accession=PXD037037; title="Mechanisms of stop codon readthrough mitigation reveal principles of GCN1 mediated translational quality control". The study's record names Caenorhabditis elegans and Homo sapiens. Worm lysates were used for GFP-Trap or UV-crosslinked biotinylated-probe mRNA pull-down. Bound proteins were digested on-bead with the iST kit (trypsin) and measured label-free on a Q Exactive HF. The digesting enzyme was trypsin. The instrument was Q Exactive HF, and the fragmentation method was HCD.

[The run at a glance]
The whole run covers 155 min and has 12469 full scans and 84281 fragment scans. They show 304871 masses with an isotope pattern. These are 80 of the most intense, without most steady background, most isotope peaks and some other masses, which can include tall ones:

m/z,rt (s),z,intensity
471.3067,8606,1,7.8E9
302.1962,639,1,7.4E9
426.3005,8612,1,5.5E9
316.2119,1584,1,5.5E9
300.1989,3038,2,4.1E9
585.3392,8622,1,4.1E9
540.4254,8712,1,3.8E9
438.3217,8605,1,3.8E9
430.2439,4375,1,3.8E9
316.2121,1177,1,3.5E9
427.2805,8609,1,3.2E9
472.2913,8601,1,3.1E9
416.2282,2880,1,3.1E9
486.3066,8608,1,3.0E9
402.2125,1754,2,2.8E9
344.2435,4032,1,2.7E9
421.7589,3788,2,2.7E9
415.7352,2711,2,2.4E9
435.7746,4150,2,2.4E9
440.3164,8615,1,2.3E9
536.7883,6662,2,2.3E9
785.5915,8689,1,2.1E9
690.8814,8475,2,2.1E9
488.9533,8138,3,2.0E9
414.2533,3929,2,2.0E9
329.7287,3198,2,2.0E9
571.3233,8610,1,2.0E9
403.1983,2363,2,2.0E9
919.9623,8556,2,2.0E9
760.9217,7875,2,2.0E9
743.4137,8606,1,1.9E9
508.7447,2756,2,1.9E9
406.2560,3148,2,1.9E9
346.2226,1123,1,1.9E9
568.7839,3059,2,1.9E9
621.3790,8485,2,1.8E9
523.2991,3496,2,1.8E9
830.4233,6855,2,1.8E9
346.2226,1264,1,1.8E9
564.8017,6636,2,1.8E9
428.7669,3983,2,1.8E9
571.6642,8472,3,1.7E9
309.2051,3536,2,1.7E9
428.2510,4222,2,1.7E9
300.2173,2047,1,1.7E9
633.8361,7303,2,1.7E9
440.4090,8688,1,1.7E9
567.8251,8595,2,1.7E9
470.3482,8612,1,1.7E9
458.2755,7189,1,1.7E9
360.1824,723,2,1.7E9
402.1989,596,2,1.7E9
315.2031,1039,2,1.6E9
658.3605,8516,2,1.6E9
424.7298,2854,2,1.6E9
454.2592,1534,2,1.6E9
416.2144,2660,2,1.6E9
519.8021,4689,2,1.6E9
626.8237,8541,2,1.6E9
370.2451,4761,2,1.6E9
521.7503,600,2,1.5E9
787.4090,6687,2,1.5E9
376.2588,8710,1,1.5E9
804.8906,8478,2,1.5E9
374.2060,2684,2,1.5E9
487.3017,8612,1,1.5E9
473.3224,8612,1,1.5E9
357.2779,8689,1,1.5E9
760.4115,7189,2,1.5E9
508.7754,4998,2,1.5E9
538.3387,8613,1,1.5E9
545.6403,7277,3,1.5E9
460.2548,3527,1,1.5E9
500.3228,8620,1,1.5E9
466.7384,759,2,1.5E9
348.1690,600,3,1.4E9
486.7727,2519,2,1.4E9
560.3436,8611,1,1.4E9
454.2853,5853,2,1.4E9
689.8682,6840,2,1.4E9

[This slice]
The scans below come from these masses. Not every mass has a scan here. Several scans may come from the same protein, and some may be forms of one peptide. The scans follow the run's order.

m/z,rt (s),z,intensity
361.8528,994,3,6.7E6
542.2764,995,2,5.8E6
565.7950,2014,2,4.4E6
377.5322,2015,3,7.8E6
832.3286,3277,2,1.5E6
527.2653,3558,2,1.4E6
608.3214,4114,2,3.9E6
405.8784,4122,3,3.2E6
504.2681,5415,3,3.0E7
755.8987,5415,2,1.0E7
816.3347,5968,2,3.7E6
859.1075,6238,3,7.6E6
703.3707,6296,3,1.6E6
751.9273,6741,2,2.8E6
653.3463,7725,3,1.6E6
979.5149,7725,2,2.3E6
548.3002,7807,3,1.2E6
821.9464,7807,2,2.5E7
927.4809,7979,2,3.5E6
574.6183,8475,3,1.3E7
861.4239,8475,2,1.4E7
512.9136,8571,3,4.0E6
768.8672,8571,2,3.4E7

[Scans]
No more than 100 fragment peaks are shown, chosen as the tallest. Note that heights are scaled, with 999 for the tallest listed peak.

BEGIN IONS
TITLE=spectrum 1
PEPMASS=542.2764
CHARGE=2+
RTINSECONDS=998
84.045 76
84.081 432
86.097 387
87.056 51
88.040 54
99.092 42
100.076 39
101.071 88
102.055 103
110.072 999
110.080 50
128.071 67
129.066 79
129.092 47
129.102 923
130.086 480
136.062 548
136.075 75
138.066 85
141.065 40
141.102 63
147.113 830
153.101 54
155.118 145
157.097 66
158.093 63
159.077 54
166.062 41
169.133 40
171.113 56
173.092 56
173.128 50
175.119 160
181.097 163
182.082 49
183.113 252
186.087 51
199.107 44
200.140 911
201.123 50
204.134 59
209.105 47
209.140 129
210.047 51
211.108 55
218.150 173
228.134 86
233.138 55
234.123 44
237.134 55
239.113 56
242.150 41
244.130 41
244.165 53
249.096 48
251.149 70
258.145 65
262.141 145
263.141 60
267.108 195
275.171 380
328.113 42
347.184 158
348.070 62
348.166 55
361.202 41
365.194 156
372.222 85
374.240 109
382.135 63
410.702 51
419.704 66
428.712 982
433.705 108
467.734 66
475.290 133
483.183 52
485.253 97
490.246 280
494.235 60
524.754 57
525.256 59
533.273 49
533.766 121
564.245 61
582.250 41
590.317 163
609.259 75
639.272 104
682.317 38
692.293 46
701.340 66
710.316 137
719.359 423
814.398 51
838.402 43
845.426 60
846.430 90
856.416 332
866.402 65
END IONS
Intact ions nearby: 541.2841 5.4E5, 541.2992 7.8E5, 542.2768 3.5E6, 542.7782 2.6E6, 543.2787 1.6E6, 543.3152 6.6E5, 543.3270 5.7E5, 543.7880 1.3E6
Fragment matches: 147.113: y(1), 218.150: y(2), 275.171: y(3), 374.240: y(4), 475.290: y(5), 590.317: y(6), 719.359: y(7), 856.416: y(8), 428.712: y(8)(2+), 485.253: y(9)(2+), 228.134: b(2), 365.194: b(3), 494.235: b(4), 609.259: b(5), 710.316: b(6), 866.402: b(8), 433.705: b(8)(2+), 129.102: y(1)-H2O, 130.086: y(1)-NH3, 201.123: y(2)-NH3, 258.145: y(3)-NH3, 701.340: y(7)-H2O, 838.402: y(8)-H2O, 419.704: y(8)-H2O(2+), 211.108: b(2)-NH3, 347.184: b(3)-H2O, 348.166: b(3)-NH3, 87.056: a(1), 200.140: a(2), 682.317: a(6), 533.273: prec-H2O(2+), 533.766: prec-NH3(2+), 101.071: GA-CO internal, 129.066: GA internal, 157.097: VG internal, 239.113: HE-CO internal, 249.096: HE-H2O internal, 251.149: LH internal, 267.108: HE internal, 382.135: HED internal, 483.183: HEDT internal, 84.045: Imm-E-H2O, 84.081: Imm-K-NH3, 86.097: Imm-L/I, 88.040: Imm-D, 102.055: Imm-E, 110.072: Imm-H
Sequence: NLHEDTVGAK
ID confidence: firm, 99%
Close rivals: none found

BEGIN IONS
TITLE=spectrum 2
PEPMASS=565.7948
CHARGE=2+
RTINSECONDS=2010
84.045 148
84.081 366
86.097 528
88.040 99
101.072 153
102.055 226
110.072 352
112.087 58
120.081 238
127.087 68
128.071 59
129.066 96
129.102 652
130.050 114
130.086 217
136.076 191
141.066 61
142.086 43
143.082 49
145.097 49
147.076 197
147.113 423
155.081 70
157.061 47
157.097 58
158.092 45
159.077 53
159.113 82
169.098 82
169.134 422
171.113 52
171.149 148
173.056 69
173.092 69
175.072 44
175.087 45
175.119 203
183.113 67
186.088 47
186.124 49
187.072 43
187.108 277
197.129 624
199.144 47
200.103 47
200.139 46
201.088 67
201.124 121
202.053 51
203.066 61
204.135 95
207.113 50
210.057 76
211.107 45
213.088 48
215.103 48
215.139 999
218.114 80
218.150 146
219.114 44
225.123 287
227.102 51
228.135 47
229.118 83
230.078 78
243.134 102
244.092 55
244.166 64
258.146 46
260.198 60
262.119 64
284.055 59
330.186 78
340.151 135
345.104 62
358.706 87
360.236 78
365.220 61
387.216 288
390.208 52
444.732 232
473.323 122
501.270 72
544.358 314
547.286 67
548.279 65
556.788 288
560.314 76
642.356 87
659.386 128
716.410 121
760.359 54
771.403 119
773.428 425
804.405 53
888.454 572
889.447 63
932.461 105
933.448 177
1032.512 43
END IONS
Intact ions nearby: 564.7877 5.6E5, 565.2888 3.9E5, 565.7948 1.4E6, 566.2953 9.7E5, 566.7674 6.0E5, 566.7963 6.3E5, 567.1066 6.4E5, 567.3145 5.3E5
Fragment matches: 147.113: y(1), 204.135: y(2), 360.236: y(3), 473.323: y(4), 544.358: y(5), 659.386: y(6), 716.410: y(7), 358.706: y(7)(2+), 773.428: y(8), 387.216: y(8)(2+), 888.454: y(9), 444.732: y(9)(2+), 501.270: y(10)(2+), 243.134: b(2), 129.102: y(1)-H2O, 130.086: y(1)-NH3, 186.124: y(2)-H2O, 187.108: y(2)-NH3, 642.356: y(6)-NH3, 225.123: b(2)-H2O, 340.151: b(3)-H2O, 102.055: a(1), 215.139: a(2), 556.788: prec-H2O(2+), 159.077: DA-CO internal, 173.056: DG internal, 187.072: DA internal, 201.124: LD-CO internal, 229.118: LD internal, 230.078: DGG internal, 244.092: GDA internal, 345.104: DGGD internal, 84.045: Imm-E-H2O, 84.081: Imm-K-NH3, 86.097: Imm-L/I, 88.040: Imm-D, 112.087: Imm-R-NH3
Sequence: ELDGGDALRGK
ID confidence: firm, 99%
Close rivals: none found

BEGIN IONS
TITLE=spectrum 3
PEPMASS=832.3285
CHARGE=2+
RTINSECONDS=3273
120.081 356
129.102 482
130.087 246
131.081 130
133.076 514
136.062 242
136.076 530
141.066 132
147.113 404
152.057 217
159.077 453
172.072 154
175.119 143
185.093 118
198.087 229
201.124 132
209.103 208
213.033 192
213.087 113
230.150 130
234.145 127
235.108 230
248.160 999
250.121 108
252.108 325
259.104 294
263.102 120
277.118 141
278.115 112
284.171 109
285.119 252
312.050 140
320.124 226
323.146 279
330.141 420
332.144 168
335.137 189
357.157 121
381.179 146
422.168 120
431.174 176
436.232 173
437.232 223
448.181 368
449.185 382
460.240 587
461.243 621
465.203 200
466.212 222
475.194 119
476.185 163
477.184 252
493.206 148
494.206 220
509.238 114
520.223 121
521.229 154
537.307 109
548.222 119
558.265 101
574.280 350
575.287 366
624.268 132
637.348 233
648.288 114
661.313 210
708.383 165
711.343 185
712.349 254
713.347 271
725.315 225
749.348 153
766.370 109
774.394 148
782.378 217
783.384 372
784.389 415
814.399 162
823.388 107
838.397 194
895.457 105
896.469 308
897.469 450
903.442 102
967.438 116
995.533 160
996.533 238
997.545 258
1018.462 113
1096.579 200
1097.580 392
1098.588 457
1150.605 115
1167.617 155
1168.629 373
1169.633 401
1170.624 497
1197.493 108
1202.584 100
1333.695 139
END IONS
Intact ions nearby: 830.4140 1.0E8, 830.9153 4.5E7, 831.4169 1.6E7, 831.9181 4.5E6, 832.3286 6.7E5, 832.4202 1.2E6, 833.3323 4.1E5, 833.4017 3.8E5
Fragment matches: 147.113: y(1), 234.145: y(2), 381.179: y(3), 509.238: y(4), 624.268: y(5), 725.315: y(6), 838.397: y(7), 967.438: y(8), 1197.493: y(10), 263.102: b(2), 320.124: b(3), 129.102: y(1)-H2O, 130.087: y(1)-NH3, 661.313: y(6)-CH4SO, 774.394: y(7)-CH4SO, 903.442: y(8)-CH4SO, 1018.462: y(9)-CH4SO, 235.108: a(2), 120.081: Imm-F
Sequence: FDGM[Oxidation]DDELTDQM[Oxidation]SK
ID confidence: good, 90%
Close rivals: none found

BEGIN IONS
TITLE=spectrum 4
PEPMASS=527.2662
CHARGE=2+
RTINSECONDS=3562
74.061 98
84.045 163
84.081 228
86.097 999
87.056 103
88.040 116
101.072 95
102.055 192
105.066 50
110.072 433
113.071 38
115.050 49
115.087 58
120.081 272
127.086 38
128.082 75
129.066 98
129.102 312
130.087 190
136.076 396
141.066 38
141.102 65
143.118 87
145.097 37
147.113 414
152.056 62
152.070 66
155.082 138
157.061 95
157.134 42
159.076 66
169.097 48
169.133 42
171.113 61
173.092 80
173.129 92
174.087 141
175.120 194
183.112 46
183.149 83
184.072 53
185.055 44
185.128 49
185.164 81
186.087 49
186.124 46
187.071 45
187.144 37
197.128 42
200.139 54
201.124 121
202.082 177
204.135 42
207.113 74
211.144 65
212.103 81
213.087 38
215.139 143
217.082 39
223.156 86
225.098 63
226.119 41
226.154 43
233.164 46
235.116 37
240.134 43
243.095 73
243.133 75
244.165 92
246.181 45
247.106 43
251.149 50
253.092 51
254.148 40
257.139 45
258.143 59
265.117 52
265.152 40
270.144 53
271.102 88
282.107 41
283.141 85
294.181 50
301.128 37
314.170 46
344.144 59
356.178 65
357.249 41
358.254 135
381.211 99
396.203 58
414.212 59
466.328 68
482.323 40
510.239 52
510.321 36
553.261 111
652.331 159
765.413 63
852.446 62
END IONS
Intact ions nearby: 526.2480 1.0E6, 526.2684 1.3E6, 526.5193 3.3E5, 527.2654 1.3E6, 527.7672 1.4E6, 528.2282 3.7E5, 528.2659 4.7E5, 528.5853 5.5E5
Fragment matches: 147.113: y(1), 294.181: y(2), 381.211: y(3), 553.261: y(5), 652.331: y(6), 765.413: y(7), 852.446: y(8), 202.082: b(2), 129.102: y(1)-H2O, 130.087: y(1)-NH3, 184.072: b(2)-H2O, 185.055: b(2)-NH3, 271.102: b(3)-H2O, 87.056: a(1), 174.087: a(2), 84.081: Imm-K-NH3, 86.097: Imm-L/I, 88.040: Imm-D, 120.081: Imm-F
Sequence: NSSIVGDSFK
ID confidence: firm, 99%
Close rivals: none found

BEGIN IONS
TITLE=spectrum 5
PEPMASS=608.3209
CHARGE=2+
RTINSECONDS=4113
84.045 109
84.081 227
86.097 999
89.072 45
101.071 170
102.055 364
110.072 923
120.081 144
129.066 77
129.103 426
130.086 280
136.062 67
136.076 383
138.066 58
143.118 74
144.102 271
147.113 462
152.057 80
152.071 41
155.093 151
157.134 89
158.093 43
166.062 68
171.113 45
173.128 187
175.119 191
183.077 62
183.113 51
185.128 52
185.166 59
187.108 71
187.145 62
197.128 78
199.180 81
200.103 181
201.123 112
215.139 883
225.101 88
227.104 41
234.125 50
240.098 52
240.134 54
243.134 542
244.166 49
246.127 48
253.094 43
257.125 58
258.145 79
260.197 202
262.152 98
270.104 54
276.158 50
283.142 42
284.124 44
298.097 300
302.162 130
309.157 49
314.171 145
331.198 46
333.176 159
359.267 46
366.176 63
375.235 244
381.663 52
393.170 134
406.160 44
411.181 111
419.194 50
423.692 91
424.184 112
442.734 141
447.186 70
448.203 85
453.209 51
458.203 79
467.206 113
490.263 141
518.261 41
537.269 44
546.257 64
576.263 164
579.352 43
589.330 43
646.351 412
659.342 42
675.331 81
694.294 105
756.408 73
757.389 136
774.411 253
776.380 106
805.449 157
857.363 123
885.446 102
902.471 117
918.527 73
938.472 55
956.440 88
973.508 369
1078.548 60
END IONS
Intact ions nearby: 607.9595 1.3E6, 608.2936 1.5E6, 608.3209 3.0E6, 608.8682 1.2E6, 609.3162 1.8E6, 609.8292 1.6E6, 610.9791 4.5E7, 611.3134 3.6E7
Fragment matches: 147.113: y(1), 260.197: y(2), 359.267: y(3), 579.352: y(5), 805.449: y(7), 918.527: y(8), 1078.548: y(9), 298.097: b(2), 411.181: b(3), 694.294: b(6), 857.363: b(7), 956.440: b(8), 129.103: y(1)-H2O, 130.086: y(1)-NH3, 393.170: b(3)-H2O, 270.104: a(2), 284.124: PEG internal, 447.186: PEGY internal, 546.257: PEGYV internal, 659.342: PEGYVL internal, 84.045: Imm-E-H2O, 84.081: Imm-K-NH3, 86.097: Imm-L/I, 102.055: Imm-E, 110.072: Imm-H, 136.076: Imm-Y
Sequence: HC[Carbamidomethyl]LPEGYVLK
ID confidence: good, 90%
Close rivals: none found

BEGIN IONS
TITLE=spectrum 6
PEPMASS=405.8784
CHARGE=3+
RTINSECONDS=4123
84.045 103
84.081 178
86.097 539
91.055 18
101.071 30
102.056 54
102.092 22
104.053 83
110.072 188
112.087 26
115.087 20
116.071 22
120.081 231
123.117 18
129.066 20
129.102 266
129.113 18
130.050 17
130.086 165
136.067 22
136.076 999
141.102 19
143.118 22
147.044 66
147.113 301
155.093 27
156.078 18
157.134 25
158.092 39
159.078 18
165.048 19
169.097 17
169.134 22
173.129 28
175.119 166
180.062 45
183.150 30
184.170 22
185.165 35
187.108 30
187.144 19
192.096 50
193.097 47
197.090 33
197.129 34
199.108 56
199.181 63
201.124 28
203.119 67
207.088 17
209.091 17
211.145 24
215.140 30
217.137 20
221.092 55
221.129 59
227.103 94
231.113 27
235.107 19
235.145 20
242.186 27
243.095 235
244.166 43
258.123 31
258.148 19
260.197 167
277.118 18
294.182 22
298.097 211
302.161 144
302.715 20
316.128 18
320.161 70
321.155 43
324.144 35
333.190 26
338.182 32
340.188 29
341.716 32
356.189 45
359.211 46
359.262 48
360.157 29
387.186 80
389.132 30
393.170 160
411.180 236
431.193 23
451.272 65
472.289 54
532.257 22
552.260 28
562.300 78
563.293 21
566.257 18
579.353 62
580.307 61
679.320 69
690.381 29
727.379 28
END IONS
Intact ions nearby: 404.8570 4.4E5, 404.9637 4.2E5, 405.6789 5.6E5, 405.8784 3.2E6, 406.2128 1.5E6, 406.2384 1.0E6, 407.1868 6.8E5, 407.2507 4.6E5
Same neutral mass as scan 5, at another charge and at about the same time. Recurring here: that scan's b(2), b(3), y(1), y(2), y(3) and y(5).
Fragment matches: 147.113: y(1), 260.197: y(2), 359.262: y(3), 579.353: y(5), 298.097: b(2), 411.180: b(3), 129.102: y(1)-H2O, 130.086: y(1)-NH3, 242.186: y(2)-H2O, 690.381: y(6)-H2O, 393.170: b(3)-H2O, 197.090: b(3)-H2O(2+), 183.150: LP-CO internal, 193.097: GY-CO internal, 199.108: PE-CO internal, 209.091: PE-H2O internal, 211.145: LP internal, 221.092: GY internal, 227.103: PE internal, 320.161: GYV internal, 340.188: LPE internal, 84.045: Imm-E-H2O, 84.081: Imm-K-NH3, 86.097: Imm-L/I, 102.056: Imm-E, 110.072: Imm-H, 136.076: Imm-Y
Sequence: HC[Carbamidomethyl]LPEGYVLK
ID confidence: firm, 99%
Close rivals: none found

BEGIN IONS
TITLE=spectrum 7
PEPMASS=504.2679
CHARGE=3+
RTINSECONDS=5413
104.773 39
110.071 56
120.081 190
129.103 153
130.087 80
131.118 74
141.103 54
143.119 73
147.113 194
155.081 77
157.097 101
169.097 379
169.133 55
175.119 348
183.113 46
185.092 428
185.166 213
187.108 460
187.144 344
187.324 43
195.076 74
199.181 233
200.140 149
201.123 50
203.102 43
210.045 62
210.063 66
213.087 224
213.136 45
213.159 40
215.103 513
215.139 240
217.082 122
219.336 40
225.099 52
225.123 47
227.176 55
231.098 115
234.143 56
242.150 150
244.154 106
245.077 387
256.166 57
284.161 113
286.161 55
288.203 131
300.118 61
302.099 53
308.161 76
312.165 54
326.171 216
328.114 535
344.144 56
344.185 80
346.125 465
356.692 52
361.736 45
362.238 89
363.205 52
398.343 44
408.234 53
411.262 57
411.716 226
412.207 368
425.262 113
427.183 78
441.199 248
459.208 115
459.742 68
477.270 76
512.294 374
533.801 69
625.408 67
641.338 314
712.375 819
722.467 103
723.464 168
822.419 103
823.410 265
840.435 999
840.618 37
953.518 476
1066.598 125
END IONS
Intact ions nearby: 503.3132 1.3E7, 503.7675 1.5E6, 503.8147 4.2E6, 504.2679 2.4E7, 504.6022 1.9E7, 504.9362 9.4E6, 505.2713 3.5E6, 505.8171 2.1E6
Fragment matches: 175.119: y(1), 288.203: y(2), 425.262: y(3), 213.136: y(3)(2+), 512.294: y(4), 641.338: y(5), 712.375: y(6), 356.692: y(6)(2+), 840.435: y(7), 953.518: y(8), 477.270: y(8)(2+), 1066.598: y(9), 533.801: y(9)(2+), 215.103: b(2), 344.144: b(3), 408.234: y(3)-NH3, 312.165: y(5)-H2O(2+), 822.419: y(7)-H2O, 823.410: y(7)-NH3, 411.716: y(7)-H2O(2+), 412.207: y(7)-NH3(2+), 427.183: b(4)-H2O, 187.108: a(2), 187.144: TL-CO internal, 199.181: LI-CO internal, 203.102: ET-CO internal, 213.087: ET-H2O internal, 215.139: TL internal, 217.082: ES internal, 225.099: SH internal, 227.176: LI internal, 231.098: ET internal, 242.150: IQ internal, 245.077: DE internal, 326.171: ETL-H2O internal, 328.114: DET-H2O internal, 344.185: ETL internal, 346.125: DET internal, 459.208: DETL internal, 110.071: Imm-H
Sequence: VDETLIQAESHLR
ID confidence: firm, 99%
Close rivals: none found

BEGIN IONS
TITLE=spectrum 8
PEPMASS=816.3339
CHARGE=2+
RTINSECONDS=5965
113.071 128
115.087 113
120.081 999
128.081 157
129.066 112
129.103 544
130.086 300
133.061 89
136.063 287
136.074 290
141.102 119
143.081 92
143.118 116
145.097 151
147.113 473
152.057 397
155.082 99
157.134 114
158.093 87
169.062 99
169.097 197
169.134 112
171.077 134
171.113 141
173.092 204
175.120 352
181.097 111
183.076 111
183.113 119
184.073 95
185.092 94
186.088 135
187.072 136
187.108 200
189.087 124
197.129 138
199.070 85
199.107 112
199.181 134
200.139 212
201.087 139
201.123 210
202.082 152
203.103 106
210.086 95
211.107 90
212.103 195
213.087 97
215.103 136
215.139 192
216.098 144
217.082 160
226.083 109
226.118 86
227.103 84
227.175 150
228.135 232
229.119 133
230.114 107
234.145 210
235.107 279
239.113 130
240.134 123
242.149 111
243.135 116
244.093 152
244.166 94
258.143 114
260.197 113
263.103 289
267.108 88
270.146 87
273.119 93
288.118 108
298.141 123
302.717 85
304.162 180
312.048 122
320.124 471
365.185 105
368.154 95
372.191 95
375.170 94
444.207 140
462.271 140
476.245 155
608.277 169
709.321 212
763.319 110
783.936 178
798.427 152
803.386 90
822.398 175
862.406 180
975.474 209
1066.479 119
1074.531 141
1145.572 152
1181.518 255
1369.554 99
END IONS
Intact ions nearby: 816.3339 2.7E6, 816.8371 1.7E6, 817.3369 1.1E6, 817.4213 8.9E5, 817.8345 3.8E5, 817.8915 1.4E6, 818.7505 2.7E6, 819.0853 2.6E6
Relative to scan 3, this peptide measures about 31.99 Da lighter. Recurring here: that scan's b(2), b(3), y(1) and y(2).
Fragment matches: 147.113: y(1), 234.145: y(2), 365.185: y(3), 608.277: y(5), 709.321: y(6), 822.398: y(7), 1066.479: y(9), 1369.554: y(12), 263.103: b(2), 320.124: b(3), 129.103: y(1)-H2O, 130.086: y(1)-NH3, 235.107: a(2), 120.081: Imm-F
Sequence: FDGMDDELTDQMSK
ID confidence: firm, 99%
Close rivals: none found

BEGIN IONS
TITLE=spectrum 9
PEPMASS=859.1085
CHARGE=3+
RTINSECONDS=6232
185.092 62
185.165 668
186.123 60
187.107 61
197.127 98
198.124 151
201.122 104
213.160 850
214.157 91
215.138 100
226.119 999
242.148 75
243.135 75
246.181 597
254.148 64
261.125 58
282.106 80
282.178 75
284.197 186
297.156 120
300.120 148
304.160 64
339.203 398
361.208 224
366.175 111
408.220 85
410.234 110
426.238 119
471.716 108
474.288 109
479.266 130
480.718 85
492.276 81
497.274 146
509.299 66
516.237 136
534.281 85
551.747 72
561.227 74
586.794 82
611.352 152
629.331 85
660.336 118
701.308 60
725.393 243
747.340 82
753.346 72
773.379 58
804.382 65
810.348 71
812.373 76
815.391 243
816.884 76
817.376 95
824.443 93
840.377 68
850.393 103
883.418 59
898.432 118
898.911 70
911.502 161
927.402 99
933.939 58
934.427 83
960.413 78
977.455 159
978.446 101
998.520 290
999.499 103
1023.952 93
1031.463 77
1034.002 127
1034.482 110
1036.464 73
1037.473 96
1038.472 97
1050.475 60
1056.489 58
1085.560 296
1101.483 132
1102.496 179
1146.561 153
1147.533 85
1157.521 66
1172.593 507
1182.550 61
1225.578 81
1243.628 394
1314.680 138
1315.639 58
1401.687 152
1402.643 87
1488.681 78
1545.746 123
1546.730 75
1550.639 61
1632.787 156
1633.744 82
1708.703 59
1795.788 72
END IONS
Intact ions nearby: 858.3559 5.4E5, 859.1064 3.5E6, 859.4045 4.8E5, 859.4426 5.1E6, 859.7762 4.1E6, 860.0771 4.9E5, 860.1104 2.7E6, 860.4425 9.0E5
Fragment matches: 246.181: y(2), 361.208: y(3), 474.288: y(4), 611.352: y(5), 725.393: y(6), 911.502: y(8), 998.520: y(9), 1085.560: y(10), 1172.593: y(11), 586.794: y(11)(2+), 1243.628: y(12), 1314.680: y(13), 1401.687: y(14), 1545.746: y(16), 773.379: y(16)(2+), 1632.787: y(17), 816.884: y(17)(2+), 898.432: y(18)(2+), 933.939: y(19)(2+), 977.455: y(20)(2+), 1034.002: y(21)(2+), 1146.561: y(23)(2+), 213.160: b(2), 284.197: b(3), 509.299: b(5), 534.281: y(10)-H2O(2+), 492.276: b(5)-NH3, 1315.639: b(14)-NH3, 185.165: a(2), 187.107: SV internal, 198.124: PQ-CO internal, 201.122: LS internal, 226.119: PQ internal, 242.148: QL internal, 297.156: APQ internal, 339.203: PQL internal, 366.175: HID internal, 426.238: PQLS internal, 497.274: PQLSA internal, 660.336: PQLSAY internal
Sequence: IVAPQLSAYSGSSAASSSSVNHIDVK
ID confidence: firm, 99%
Close rivals: none found

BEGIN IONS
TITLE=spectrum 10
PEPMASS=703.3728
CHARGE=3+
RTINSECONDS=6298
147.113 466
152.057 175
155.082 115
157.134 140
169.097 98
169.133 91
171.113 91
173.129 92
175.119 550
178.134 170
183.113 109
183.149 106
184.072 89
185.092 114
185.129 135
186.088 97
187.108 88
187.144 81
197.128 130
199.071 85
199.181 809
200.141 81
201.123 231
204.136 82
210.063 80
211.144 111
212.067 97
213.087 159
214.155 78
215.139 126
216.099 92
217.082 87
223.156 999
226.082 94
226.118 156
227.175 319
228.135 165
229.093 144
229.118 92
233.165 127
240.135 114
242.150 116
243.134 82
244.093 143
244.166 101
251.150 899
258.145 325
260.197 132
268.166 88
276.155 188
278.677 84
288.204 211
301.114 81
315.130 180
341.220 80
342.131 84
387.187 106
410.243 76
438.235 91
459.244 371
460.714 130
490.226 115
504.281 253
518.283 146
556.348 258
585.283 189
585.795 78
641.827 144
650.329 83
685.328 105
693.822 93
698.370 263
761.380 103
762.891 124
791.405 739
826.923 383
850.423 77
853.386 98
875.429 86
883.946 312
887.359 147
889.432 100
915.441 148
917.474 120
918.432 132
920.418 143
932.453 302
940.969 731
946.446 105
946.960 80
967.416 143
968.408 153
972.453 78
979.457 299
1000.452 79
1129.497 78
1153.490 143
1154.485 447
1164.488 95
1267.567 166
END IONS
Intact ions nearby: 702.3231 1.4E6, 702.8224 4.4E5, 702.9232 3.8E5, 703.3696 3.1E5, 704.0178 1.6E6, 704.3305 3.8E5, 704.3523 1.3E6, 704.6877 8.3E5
Fragment matches: 175.119: y(1), 504.281: y(4), 917.474: y(8), 459.244: y(8)(2+), 585.283: y(10)(2+), 641.827: y(11)(2+), 698.370: y(12)(2+), 762.891: y(13)(2+), 791.405: y(14)(2+), 826.923: y(15)(2+), 883.946: y(16)(2+), 940.969: y(17)(2+), 227.175: b(2), 341.220: b(3), 875.429: y(16)-NH3(2+), 932.453: y(17)-NH3(2+), 438.235: b(4)-NH3, 199.181: a(2), 387.187: ADVT internal
Sequence: LINNAGELLHDARADVTER selected as M+1
ID confidence: firm, 99%
Close rivals: none found

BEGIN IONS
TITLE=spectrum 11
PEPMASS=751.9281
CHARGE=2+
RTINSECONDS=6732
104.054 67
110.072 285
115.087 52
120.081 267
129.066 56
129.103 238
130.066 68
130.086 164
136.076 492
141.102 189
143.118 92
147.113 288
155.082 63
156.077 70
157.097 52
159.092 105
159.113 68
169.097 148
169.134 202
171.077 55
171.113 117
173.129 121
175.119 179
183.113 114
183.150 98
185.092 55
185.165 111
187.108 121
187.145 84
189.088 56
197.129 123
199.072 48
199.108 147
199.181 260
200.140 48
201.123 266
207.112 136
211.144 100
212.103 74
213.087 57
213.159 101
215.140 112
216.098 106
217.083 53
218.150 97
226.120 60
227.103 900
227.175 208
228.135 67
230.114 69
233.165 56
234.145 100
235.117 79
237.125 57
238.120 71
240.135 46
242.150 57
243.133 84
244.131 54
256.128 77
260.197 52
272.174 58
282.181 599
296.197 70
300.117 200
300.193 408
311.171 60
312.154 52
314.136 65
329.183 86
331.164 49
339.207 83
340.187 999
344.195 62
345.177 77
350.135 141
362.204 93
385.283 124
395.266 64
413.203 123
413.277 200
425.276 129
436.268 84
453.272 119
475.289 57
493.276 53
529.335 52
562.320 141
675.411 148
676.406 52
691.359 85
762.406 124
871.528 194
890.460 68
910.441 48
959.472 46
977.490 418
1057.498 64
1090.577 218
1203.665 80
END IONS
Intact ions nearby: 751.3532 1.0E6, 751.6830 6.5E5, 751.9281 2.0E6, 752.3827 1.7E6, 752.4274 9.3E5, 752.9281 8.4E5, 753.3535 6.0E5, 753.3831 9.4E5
Fragment matches: 147.113: y(1), 234.145: y(2), 362.204: y(3), 475.289: y(4), 562.320: y(5), 691.359: y(6), 762.406: y(7), 890.460: y(8), 977.490: y(9), 1090.577: y(10), 1203.665: y(11), 201.123: b(2), 300.193: b(3), 413.277: b(4), 129.103: y(1)-H2O, 130.086: y(1)-NH3, 344.195: y(3)-H2O, 345.177: y(3)-NH3, 959.472: y(9)-H2O, 183.113: b(2)-H2O, 282.181: b(3)-H2O, 395.266: b(4)-H2O, 173.129: a(2), 385.283: a(4), 311.171: ISQ-H2O internal, 329.183: ISQ internal
Sequence: LSVLISQAESLQSK
ID confidence: firm, 99%
Close rivals: none found

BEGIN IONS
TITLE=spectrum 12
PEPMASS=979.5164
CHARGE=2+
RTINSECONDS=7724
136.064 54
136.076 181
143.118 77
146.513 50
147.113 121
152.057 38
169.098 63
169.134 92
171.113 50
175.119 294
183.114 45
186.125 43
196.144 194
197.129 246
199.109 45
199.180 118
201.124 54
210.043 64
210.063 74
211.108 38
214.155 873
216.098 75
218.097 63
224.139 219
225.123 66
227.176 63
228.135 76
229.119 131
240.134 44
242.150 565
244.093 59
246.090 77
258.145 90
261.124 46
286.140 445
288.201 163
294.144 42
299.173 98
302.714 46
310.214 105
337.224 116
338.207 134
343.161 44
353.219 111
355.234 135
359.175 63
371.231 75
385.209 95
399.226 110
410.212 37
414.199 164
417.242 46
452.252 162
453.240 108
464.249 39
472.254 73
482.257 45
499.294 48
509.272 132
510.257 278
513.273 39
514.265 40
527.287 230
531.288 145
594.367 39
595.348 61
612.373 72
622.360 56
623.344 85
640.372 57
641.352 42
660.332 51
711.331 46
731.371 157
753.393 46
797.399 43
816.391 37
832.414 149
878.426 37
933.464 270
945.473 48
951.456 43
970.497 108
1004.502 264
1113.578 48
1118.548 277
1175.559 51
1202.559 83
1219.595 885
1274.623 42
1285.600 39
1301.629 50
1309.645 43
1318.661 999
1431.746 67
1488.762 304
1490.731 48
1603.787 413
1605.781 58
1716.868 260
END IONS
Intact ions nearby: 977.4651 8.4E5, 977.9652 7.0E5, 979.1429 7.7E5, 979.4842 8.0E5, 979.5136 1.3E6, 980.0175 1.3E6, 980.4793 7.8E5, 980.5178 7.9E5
Fragment matches: 175.119: y(1), 288.201: y(2), 417.242: y(3), 531.288: y(4), 660.332: y(5), 731.371: y(6), 832.414: y(7), 933.464: y(8), 1004.502: y(9), 1118.548: y(10), 1219.595: y(11), 1318.661: y(12), 1431.746: y(13), 1488.762: y(14), 1603.787: y(15), 1716.868: y(16), 242.150: b(2), 355.234: b(3), 527.287: b(5), 640.372: b(6), 513.273: y(4)-H2O, 514.265: y(4)-NH3, 1202.559: y(11)-NH3, 1301.629: y(12)-NH3, 224.139: b(2)-H2O, 225.123: b(2)-NH3, 337.224: b(3)-H2O, 338.207: b(3)-NH3, 452.252: b(4)-H2O, 453.240: b(4)-NH3, 509.272: b(5)-H2O, 510.257: b(5)-NH3, 622.360: b(6)-H2O, 623.344: b(6)-NH3, 214.155: a(2), 612.373: a(6), 970.497: prec-H2O(2+), 143.118: GI-CO internal, 171.113: GI internal, 183.114: VT-H2O internal, 199.180: II-CO internal, 201.124: VT internal, 216.098: TN internal, 227.176: II internal, 229.119: ID internal, 244.093: EN internal, 286.140: IDG internal, 371.231: GIVT internal, 385.209: DGIV internal, 399.226: IIDG internal
Sequence: QIIDGIVTNATTAENEIR
ID confidence: firm, 99%
Close rivals: none found

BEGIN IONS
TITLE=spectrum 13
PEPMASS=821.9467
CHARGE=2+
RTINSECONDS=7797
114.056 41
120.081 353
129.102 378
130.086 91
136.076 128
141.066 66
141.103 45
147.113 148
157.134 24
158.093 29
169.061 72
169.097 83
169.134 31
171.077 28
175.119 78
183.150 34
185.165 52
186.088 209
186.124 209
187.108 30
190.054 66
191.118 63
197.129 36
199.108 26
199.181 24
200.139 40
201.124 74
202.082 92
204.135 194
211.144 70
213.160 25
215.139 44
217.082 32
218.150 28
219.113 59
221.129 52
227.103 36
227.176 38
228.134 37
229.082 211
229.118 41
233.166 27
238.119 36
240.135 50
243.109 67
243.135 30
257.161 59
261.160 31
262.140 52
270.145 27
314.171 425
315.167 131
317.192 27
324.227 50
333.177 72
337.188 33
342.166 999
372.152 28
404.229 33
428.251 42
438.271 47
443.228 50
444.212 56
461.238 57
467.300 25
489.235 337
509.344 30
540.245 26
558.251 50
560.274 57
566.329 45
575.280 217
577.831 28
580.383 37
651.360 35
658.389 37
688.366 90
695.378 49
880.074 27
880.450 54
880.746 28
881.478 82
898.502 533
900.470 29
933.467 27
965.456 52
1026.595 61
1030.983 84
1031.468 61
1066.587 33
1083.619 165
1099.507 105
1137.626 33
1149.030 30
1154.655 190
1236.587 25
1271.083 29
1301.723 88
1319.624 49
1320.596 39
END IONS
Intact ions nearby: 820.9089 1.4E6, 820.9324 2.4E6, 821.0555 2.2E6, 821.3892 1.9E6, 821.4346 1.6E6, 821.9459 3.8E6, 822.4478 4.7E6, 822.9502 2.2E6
Fragment matches: 147.113: y(1), 204.135: y(2), 333.177: y(3), 461.238: y(4), 575.280: y(5), 688.366: y(6), 898.502: y(8), 1026.595: y(9), 1083.619: y(10), 1154.655: y(11), 577.831: y(11)(2+), 1301.723: y(12), 651.360: y(12)(2+), 114.056: b(1), 229.082: b(2), 342.166: b(3), 489.235: b(4), 560.274: b(5), 129.102: y(1)-H2O, 130.086: y(1)-NH3, 186.124: y(2)-H2O, 187.108: y(2)-NH3, 315.167: y(3)-H2O, 443.228: y(4)-H2O, 444.212: y(4)-NH3, 558.251: y(5)-NH3, 881.478: y(8)-NH3, 1066.587: y(10)-NH3, 1137.626: y(11)-NH3, 314.171: a(3), 183.150: PL-CO internal, 191.118: FA-CO internal, 199.181: LI-CO internal, 200.139: IN-CO internal, 201.124: DL-CO internal, 211.144: PL internal, 219.113: FA internal, 227.176: LI internal, 228.134: IN internal, 229.118: DL internal, 233.166: LF-CO internal, 243.109: NQ internal, 257.161: AGK internal, 261.160: LF internal, 324.227: PLI internal, 372.152: NQE internal, 404.229: FAGK internal, 438.271: PLIN internal, 566.329: PLINQ internal, 695.378: PLINQE internal, 120.081: Imm-F
Sequence: [Acetyl]-ADLFAGKPLINQEGK
ID confidence: firm, 99%
Close rivals: none found

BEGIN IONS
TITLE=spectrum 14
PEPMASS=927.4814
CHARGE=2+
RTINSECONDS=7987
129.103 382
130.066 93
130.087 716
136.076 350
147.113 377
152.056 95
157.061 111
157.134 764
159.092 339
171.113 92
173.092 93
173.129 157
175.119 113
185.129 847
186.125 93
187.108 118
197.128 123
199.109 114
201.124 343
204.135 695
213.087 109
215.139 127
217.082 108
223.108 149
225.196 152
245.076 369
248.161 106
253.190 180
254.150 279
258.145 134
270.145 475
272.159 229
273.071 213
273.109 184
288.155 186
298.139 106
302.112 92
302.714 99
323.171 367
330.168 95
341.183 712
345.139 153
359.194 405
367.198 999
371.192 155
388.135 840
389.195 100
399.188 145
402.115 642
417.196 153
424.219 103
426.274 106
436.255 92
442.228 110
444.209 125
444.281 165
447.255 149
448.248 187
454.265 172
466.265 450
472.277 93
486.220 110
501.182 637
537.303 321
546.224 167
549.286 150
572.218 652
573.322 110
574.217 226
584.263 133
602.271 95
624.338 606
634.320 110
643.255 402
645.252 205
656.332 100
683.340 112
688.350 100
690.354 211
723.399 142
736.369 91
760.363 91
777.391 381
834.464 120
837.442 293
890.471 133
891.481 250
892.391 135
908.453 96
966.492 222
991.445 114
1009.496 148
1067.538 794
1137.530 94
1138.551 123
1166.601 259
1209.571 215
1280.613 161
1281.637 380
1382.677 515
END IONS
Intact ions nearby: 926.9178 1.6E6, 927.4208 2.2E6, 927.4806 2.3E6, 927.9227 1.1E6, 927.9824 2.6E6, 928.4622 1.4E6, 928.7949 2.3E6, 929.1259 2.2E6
Fragment matches: 147.113: y(1), 204.135: y(2), 367.198: y(3), 466.265: y(4), 537.303: y(5), 624.338: y(6), 723.399: y(7), 837.442: y(8), 966.492: y(9), 1067.538: y(10), 1166.601: y(11), 1281.637: y(12), 1382.677: y(13), 185.129: b(2), 272.159: b(3), 359.194: b(4), 472.277: b(5), 573.322: b(6), 688.350: b(7), 129.103: y(1)-H2O, 130.087: y(1)-NH3, 186.125: y(2)-H2O, 187.108: y(2)-NH3, 683.340: y(13)-NH3(2+), 254.150: b(3)-H2O, 341.183: b(4)-H2O, 454.265: b(5)-H2O, 157.134: a(2), 444.281: a(5), 171.113: AV internal, 173.129: LS-CO internal, 197.128: LT-H2O internal, 201.124: LS internal, 215.139: LT internal, 217.082: TD internal, 258.145: VSA internal, 270.145: LSS-H2O internal, 288.155: LSS internal, 330.168: LTD internal, 345.139: TEN internal, 417.196: SLTD internal, 444.209: VTEN internal, 136.076: Imm-Y
Sequence: ALSSLTDVTENVSAVYGK
ID confidence: firm, 99%
Close rivals: none found

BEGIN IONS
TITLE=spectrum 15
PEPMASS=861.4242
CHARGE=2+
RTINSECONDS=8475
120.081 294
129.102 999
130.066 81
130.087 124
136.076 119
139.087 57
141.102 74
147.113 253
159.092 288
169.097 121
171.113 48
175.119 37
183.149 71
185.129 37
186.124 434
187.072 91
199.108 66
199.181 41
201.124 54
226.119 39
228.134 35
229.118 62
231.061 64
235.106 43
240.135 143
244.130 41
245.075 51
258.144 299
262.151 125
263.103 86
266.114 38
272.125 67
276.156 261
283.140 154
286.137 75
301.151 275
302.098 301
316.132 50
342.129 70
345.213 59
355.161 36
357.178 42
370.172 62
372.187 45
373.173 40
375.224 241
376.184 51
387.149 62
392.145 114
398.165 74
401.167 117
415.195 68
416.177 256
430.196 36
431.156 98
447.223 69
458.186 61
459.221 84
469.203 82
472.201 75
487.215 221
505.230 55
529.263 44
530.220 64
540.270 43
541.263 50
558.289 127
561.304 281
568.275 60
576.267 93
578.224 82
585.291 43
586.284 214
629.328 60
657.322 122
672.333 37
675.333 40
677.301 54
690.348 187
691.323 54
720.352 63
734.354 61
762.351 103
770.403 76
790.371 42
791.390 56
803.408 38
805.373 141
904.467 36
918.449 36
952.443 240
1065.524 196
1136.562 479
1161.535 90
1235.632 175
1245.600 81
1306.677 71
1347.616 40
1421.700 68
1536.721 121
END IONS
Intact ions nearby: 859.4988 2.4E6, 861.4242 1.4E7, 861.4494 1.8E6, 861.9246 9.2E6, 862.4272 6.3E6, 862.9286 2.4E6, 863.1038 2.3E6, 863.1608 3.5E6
Fragment matches: 147.113: y(1), 276.156: y(2), 375.224: y(3), 561.304: y(4), 690.348: y(5), 805.373: y(6), 952.443: y(7), 1065.524: y(8), 1136.562: y(9), 1235.632: y(10), 1306.677: y(11), 1421.700: y(12), 1536.721: y(13), 186.124: b(2), 301.151: b(3), 416.177: b(4), 487.215: b(5), 586.284: b(6), 657.322: b(7), 770.403: b(8), 1161.535: b(11), 1347.616: b(12), 129.102: y(1)-H2O, 130.087: y(1)-NH3, 258.144: y(2)-H2O, 672.333: y(5)-H2O, 169.097: b(2)-NH3, 283.140: b(3)-H2O, 398.165: b(4)-H2O, 469.203: b(5)-H2O, 568.275: b(6)-H2O, 459.221: a(5), 558.289: a(6), 629.328: a(7), 171.113: AV internal, 185.129: AL internal, 187.072: DA internal, 201.124: VE-CO internal, 229.118: VE internal, 231.061: DD internal, 235.106: FD-CO internal, 244.130: KD internal, 245.075: DE internal, 263.103: FD internal, 302.098: DDA internal, 316.132: EW internal, 357.178: DAVA internal, 376.184: LFD internal, 392.145: FDE internal, 401.167: DDAV internal, 415.195: EWV internal, 430.196: KDDA internal, 431.156: DEW internal, 447.223: ALFD internal, 505.230: LFDE internal, 578.224: FDEW internal, 120.081: Imm-F, 159.092: Imm-W
Sequence: GKDDAVALFDEWVEK
ID confidence: firm, 99%
Close rivals: none found

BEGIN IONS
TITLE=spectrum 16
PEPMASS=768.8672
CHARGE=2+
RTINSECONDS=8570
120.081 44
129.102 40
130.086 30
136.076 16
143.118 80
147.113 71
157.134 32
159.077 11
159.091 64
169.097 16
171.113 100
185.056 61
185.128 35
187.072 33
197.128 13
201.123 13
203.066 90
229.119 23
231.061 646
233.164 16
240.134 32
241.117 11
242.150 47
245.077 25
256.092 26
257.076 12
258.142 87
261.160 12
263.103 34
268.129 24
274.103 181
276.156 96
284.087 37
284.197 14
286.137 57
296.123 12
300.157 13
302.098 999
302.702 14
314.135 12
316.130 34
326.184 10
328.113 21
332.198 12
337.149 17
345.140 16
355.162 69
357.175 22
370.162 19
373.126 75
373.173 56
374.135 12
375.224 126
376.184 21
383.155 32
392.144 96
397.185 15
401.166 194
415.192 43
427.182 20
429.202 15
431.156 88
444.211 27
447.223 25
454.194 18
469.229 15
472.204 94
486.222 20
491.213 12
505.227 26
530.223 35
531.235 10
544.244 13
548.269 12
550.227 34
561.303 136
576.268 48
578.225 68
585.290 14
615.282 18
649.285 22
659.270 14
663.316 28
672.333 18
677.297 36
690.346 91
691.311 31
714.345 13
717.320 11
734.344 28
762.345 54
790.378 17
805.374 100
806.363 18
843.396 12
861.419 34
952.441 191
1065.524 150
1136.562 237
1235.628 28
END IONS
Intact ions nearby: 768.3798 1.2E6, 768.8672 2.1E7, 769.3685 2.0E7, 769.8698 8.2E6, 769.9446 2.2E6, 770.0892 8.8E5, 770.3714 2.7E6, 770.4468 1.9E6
Against scan 15, this peptide measures about 185.11 Da lighter. Recurring here: that scan's y(3), y(4), y(5), y(6), y(7), y(8), y(9) and y(10). Shifted by that mass: scan 15's b(4) to 231.061 (b(2) here), b(5) to 302.098 (b(3) here), b(6) to 401.166 (b(4) here), b(7) to 472.204 (b(5) here), b(8) to 585.290 (b(6) here).
Fragment matches: 147.113: y(1), 276.156: y(2), 375.224: y(3), 561.303: y(4), 690.346: y(5), 805.374: y(6), 952.441: y(7), 1065.524: y(8), 1136.562: y(9), 1235.628: y(10), 231.061: b(2), 302.098: b(3), 401.166: b(4), 472.204: b(5), 585.290: b(6), 129.102: y(1)-H2O, 130.086: y(1)-NH3, 258.142: y(2)-H2O, 672.333: y(5)-H2O, 284.087: b(3)-H2O, 383.155: b(4)-H2O, 454.194: b(5)-H2O, 714.345: b(7)-H2O, 203.066: a(2), 274.103: a(3), 373.173: a(4), 444.211: a(5), 143.118: AV-CO internal, 157.134: AL-CO internal, 159.077: DA-CO internal, 171.113: AV internal, 185.128: AL internal, 187.072: DA internal, 201.123: VE-CO internal, 229.119: VE internal, 233.164: LF-CO internal, 242.150: AVA internal, 245.077: DE internal, 261.160: LF internal, 263.103: FD internal, 284.197: VAL internal, 286.137: DAV internal, 316.130: EW internal, 332.198: ALF internal, 357.175: DAVA internal, 374.135: FDE-H2O internal, 376.184: LFD internal, 392.144: FDE internal, 431.156: DEW internal, 447.223: ALFD internal, 505.227: LFDE internal, 530.223: DEWV internal, 544.244: EWVE internal, 578.225: FDEW internal, 120.081: Imm-F, 159.091: Imm-W
Sequence: DDAVALFDEWVEK
ID confidence: firm, 99%
Close rivals: none found

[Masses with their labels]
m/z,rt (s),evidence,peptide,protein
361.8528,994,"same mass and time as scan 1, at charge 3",NLHEDTVGAK,C05C12.5
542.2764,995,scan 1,NLHEDTVGAK,C05C12.5
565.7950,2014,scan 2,ELDGGDALRGK,C35B1.5
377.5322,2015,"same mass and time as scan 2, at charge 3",ELDGGDALRGK,C35B1.5
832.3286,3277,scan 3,FDGM[Oxidation]DDELTDQM[Oxidation]SK,F27D4.4
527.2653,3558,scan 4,NSSIVGDSFK,lin-41
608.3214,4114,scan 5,HC[Carbamidomethyl]LPEGYVLK,F27D4.4
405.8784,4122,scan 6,HC[Carbamidomethyl]LPEGYVLK,F27D4.4
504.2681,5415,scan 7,VDETLIQAESHLR,C05C12.5
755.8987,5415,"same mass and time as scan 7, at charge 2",VDETLIQAESHLR,C05C12.5
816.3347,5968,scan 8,FDGMDDELTDQMSK,F27D4.4
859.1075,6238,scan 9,IVAPQLSAYSGSSAASSSSVNHIDVK,C05C12.5
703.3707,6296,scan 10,LINNAGELLHDARADVTER selected as M+1,C35B1.5
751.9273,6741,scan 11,LSVLISQAESLQSK,lin-41
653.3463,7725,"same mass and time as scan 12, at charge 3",QIIDGIVTNATTAENEIR,lin-41
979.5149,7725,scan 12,QIIDGIVTNATTAENEIR,lin-41
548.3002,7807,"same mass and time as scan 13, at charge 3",[Acetyl]-ADLFAGKPLINQEGK,C35B1.5
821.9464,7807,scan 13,[Acetyl]-ADLFAGKPLINQEGK,C35B1.5
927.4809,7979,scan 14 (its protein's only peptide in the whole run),ALSSLTDVTENVSAVYGK,snx-1 (rests on one peptide)
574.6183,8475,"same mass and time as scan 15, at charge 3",GKDDAVALFDEWVEK,C35B1.5
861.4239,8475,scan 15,GKDDAVALFDEWVEK,C35B1.5
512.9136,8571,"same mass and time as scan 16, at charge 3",DDAVALFDEWVEK,C35B1.5
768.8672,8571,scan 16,DDAVALFDEWVEK,C35B1.5

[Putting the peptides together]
- Scans 1, 7 and 9: 3 peptides of Phosphoprotein (C05C12.5, Q17648). These scans cover residues 18-40 and 68-93 of its 149 residues.
- Scans 2, 10, 13, 15 and 16: 5 peptides of Thioredoxin domain-containing protein (C35B1.5, O45060). These scans cover residues 2-27 and 114-147 of its 151 residues.
- Scans 3, 5, 6 and 8: 2 peptides of Zinc finger CCCH domain-containing protein 15 homolog (F27D4.4, Q93618). These scans cover residues 196-205 and 325-338 of its 374 residues.
- Scans 4, 11 and 12: 3 peptides of Protein lin-41 (lin-41, Q9U489). These scans cover residues 546-563, 592-605 and 697-706 of its 1147 residues.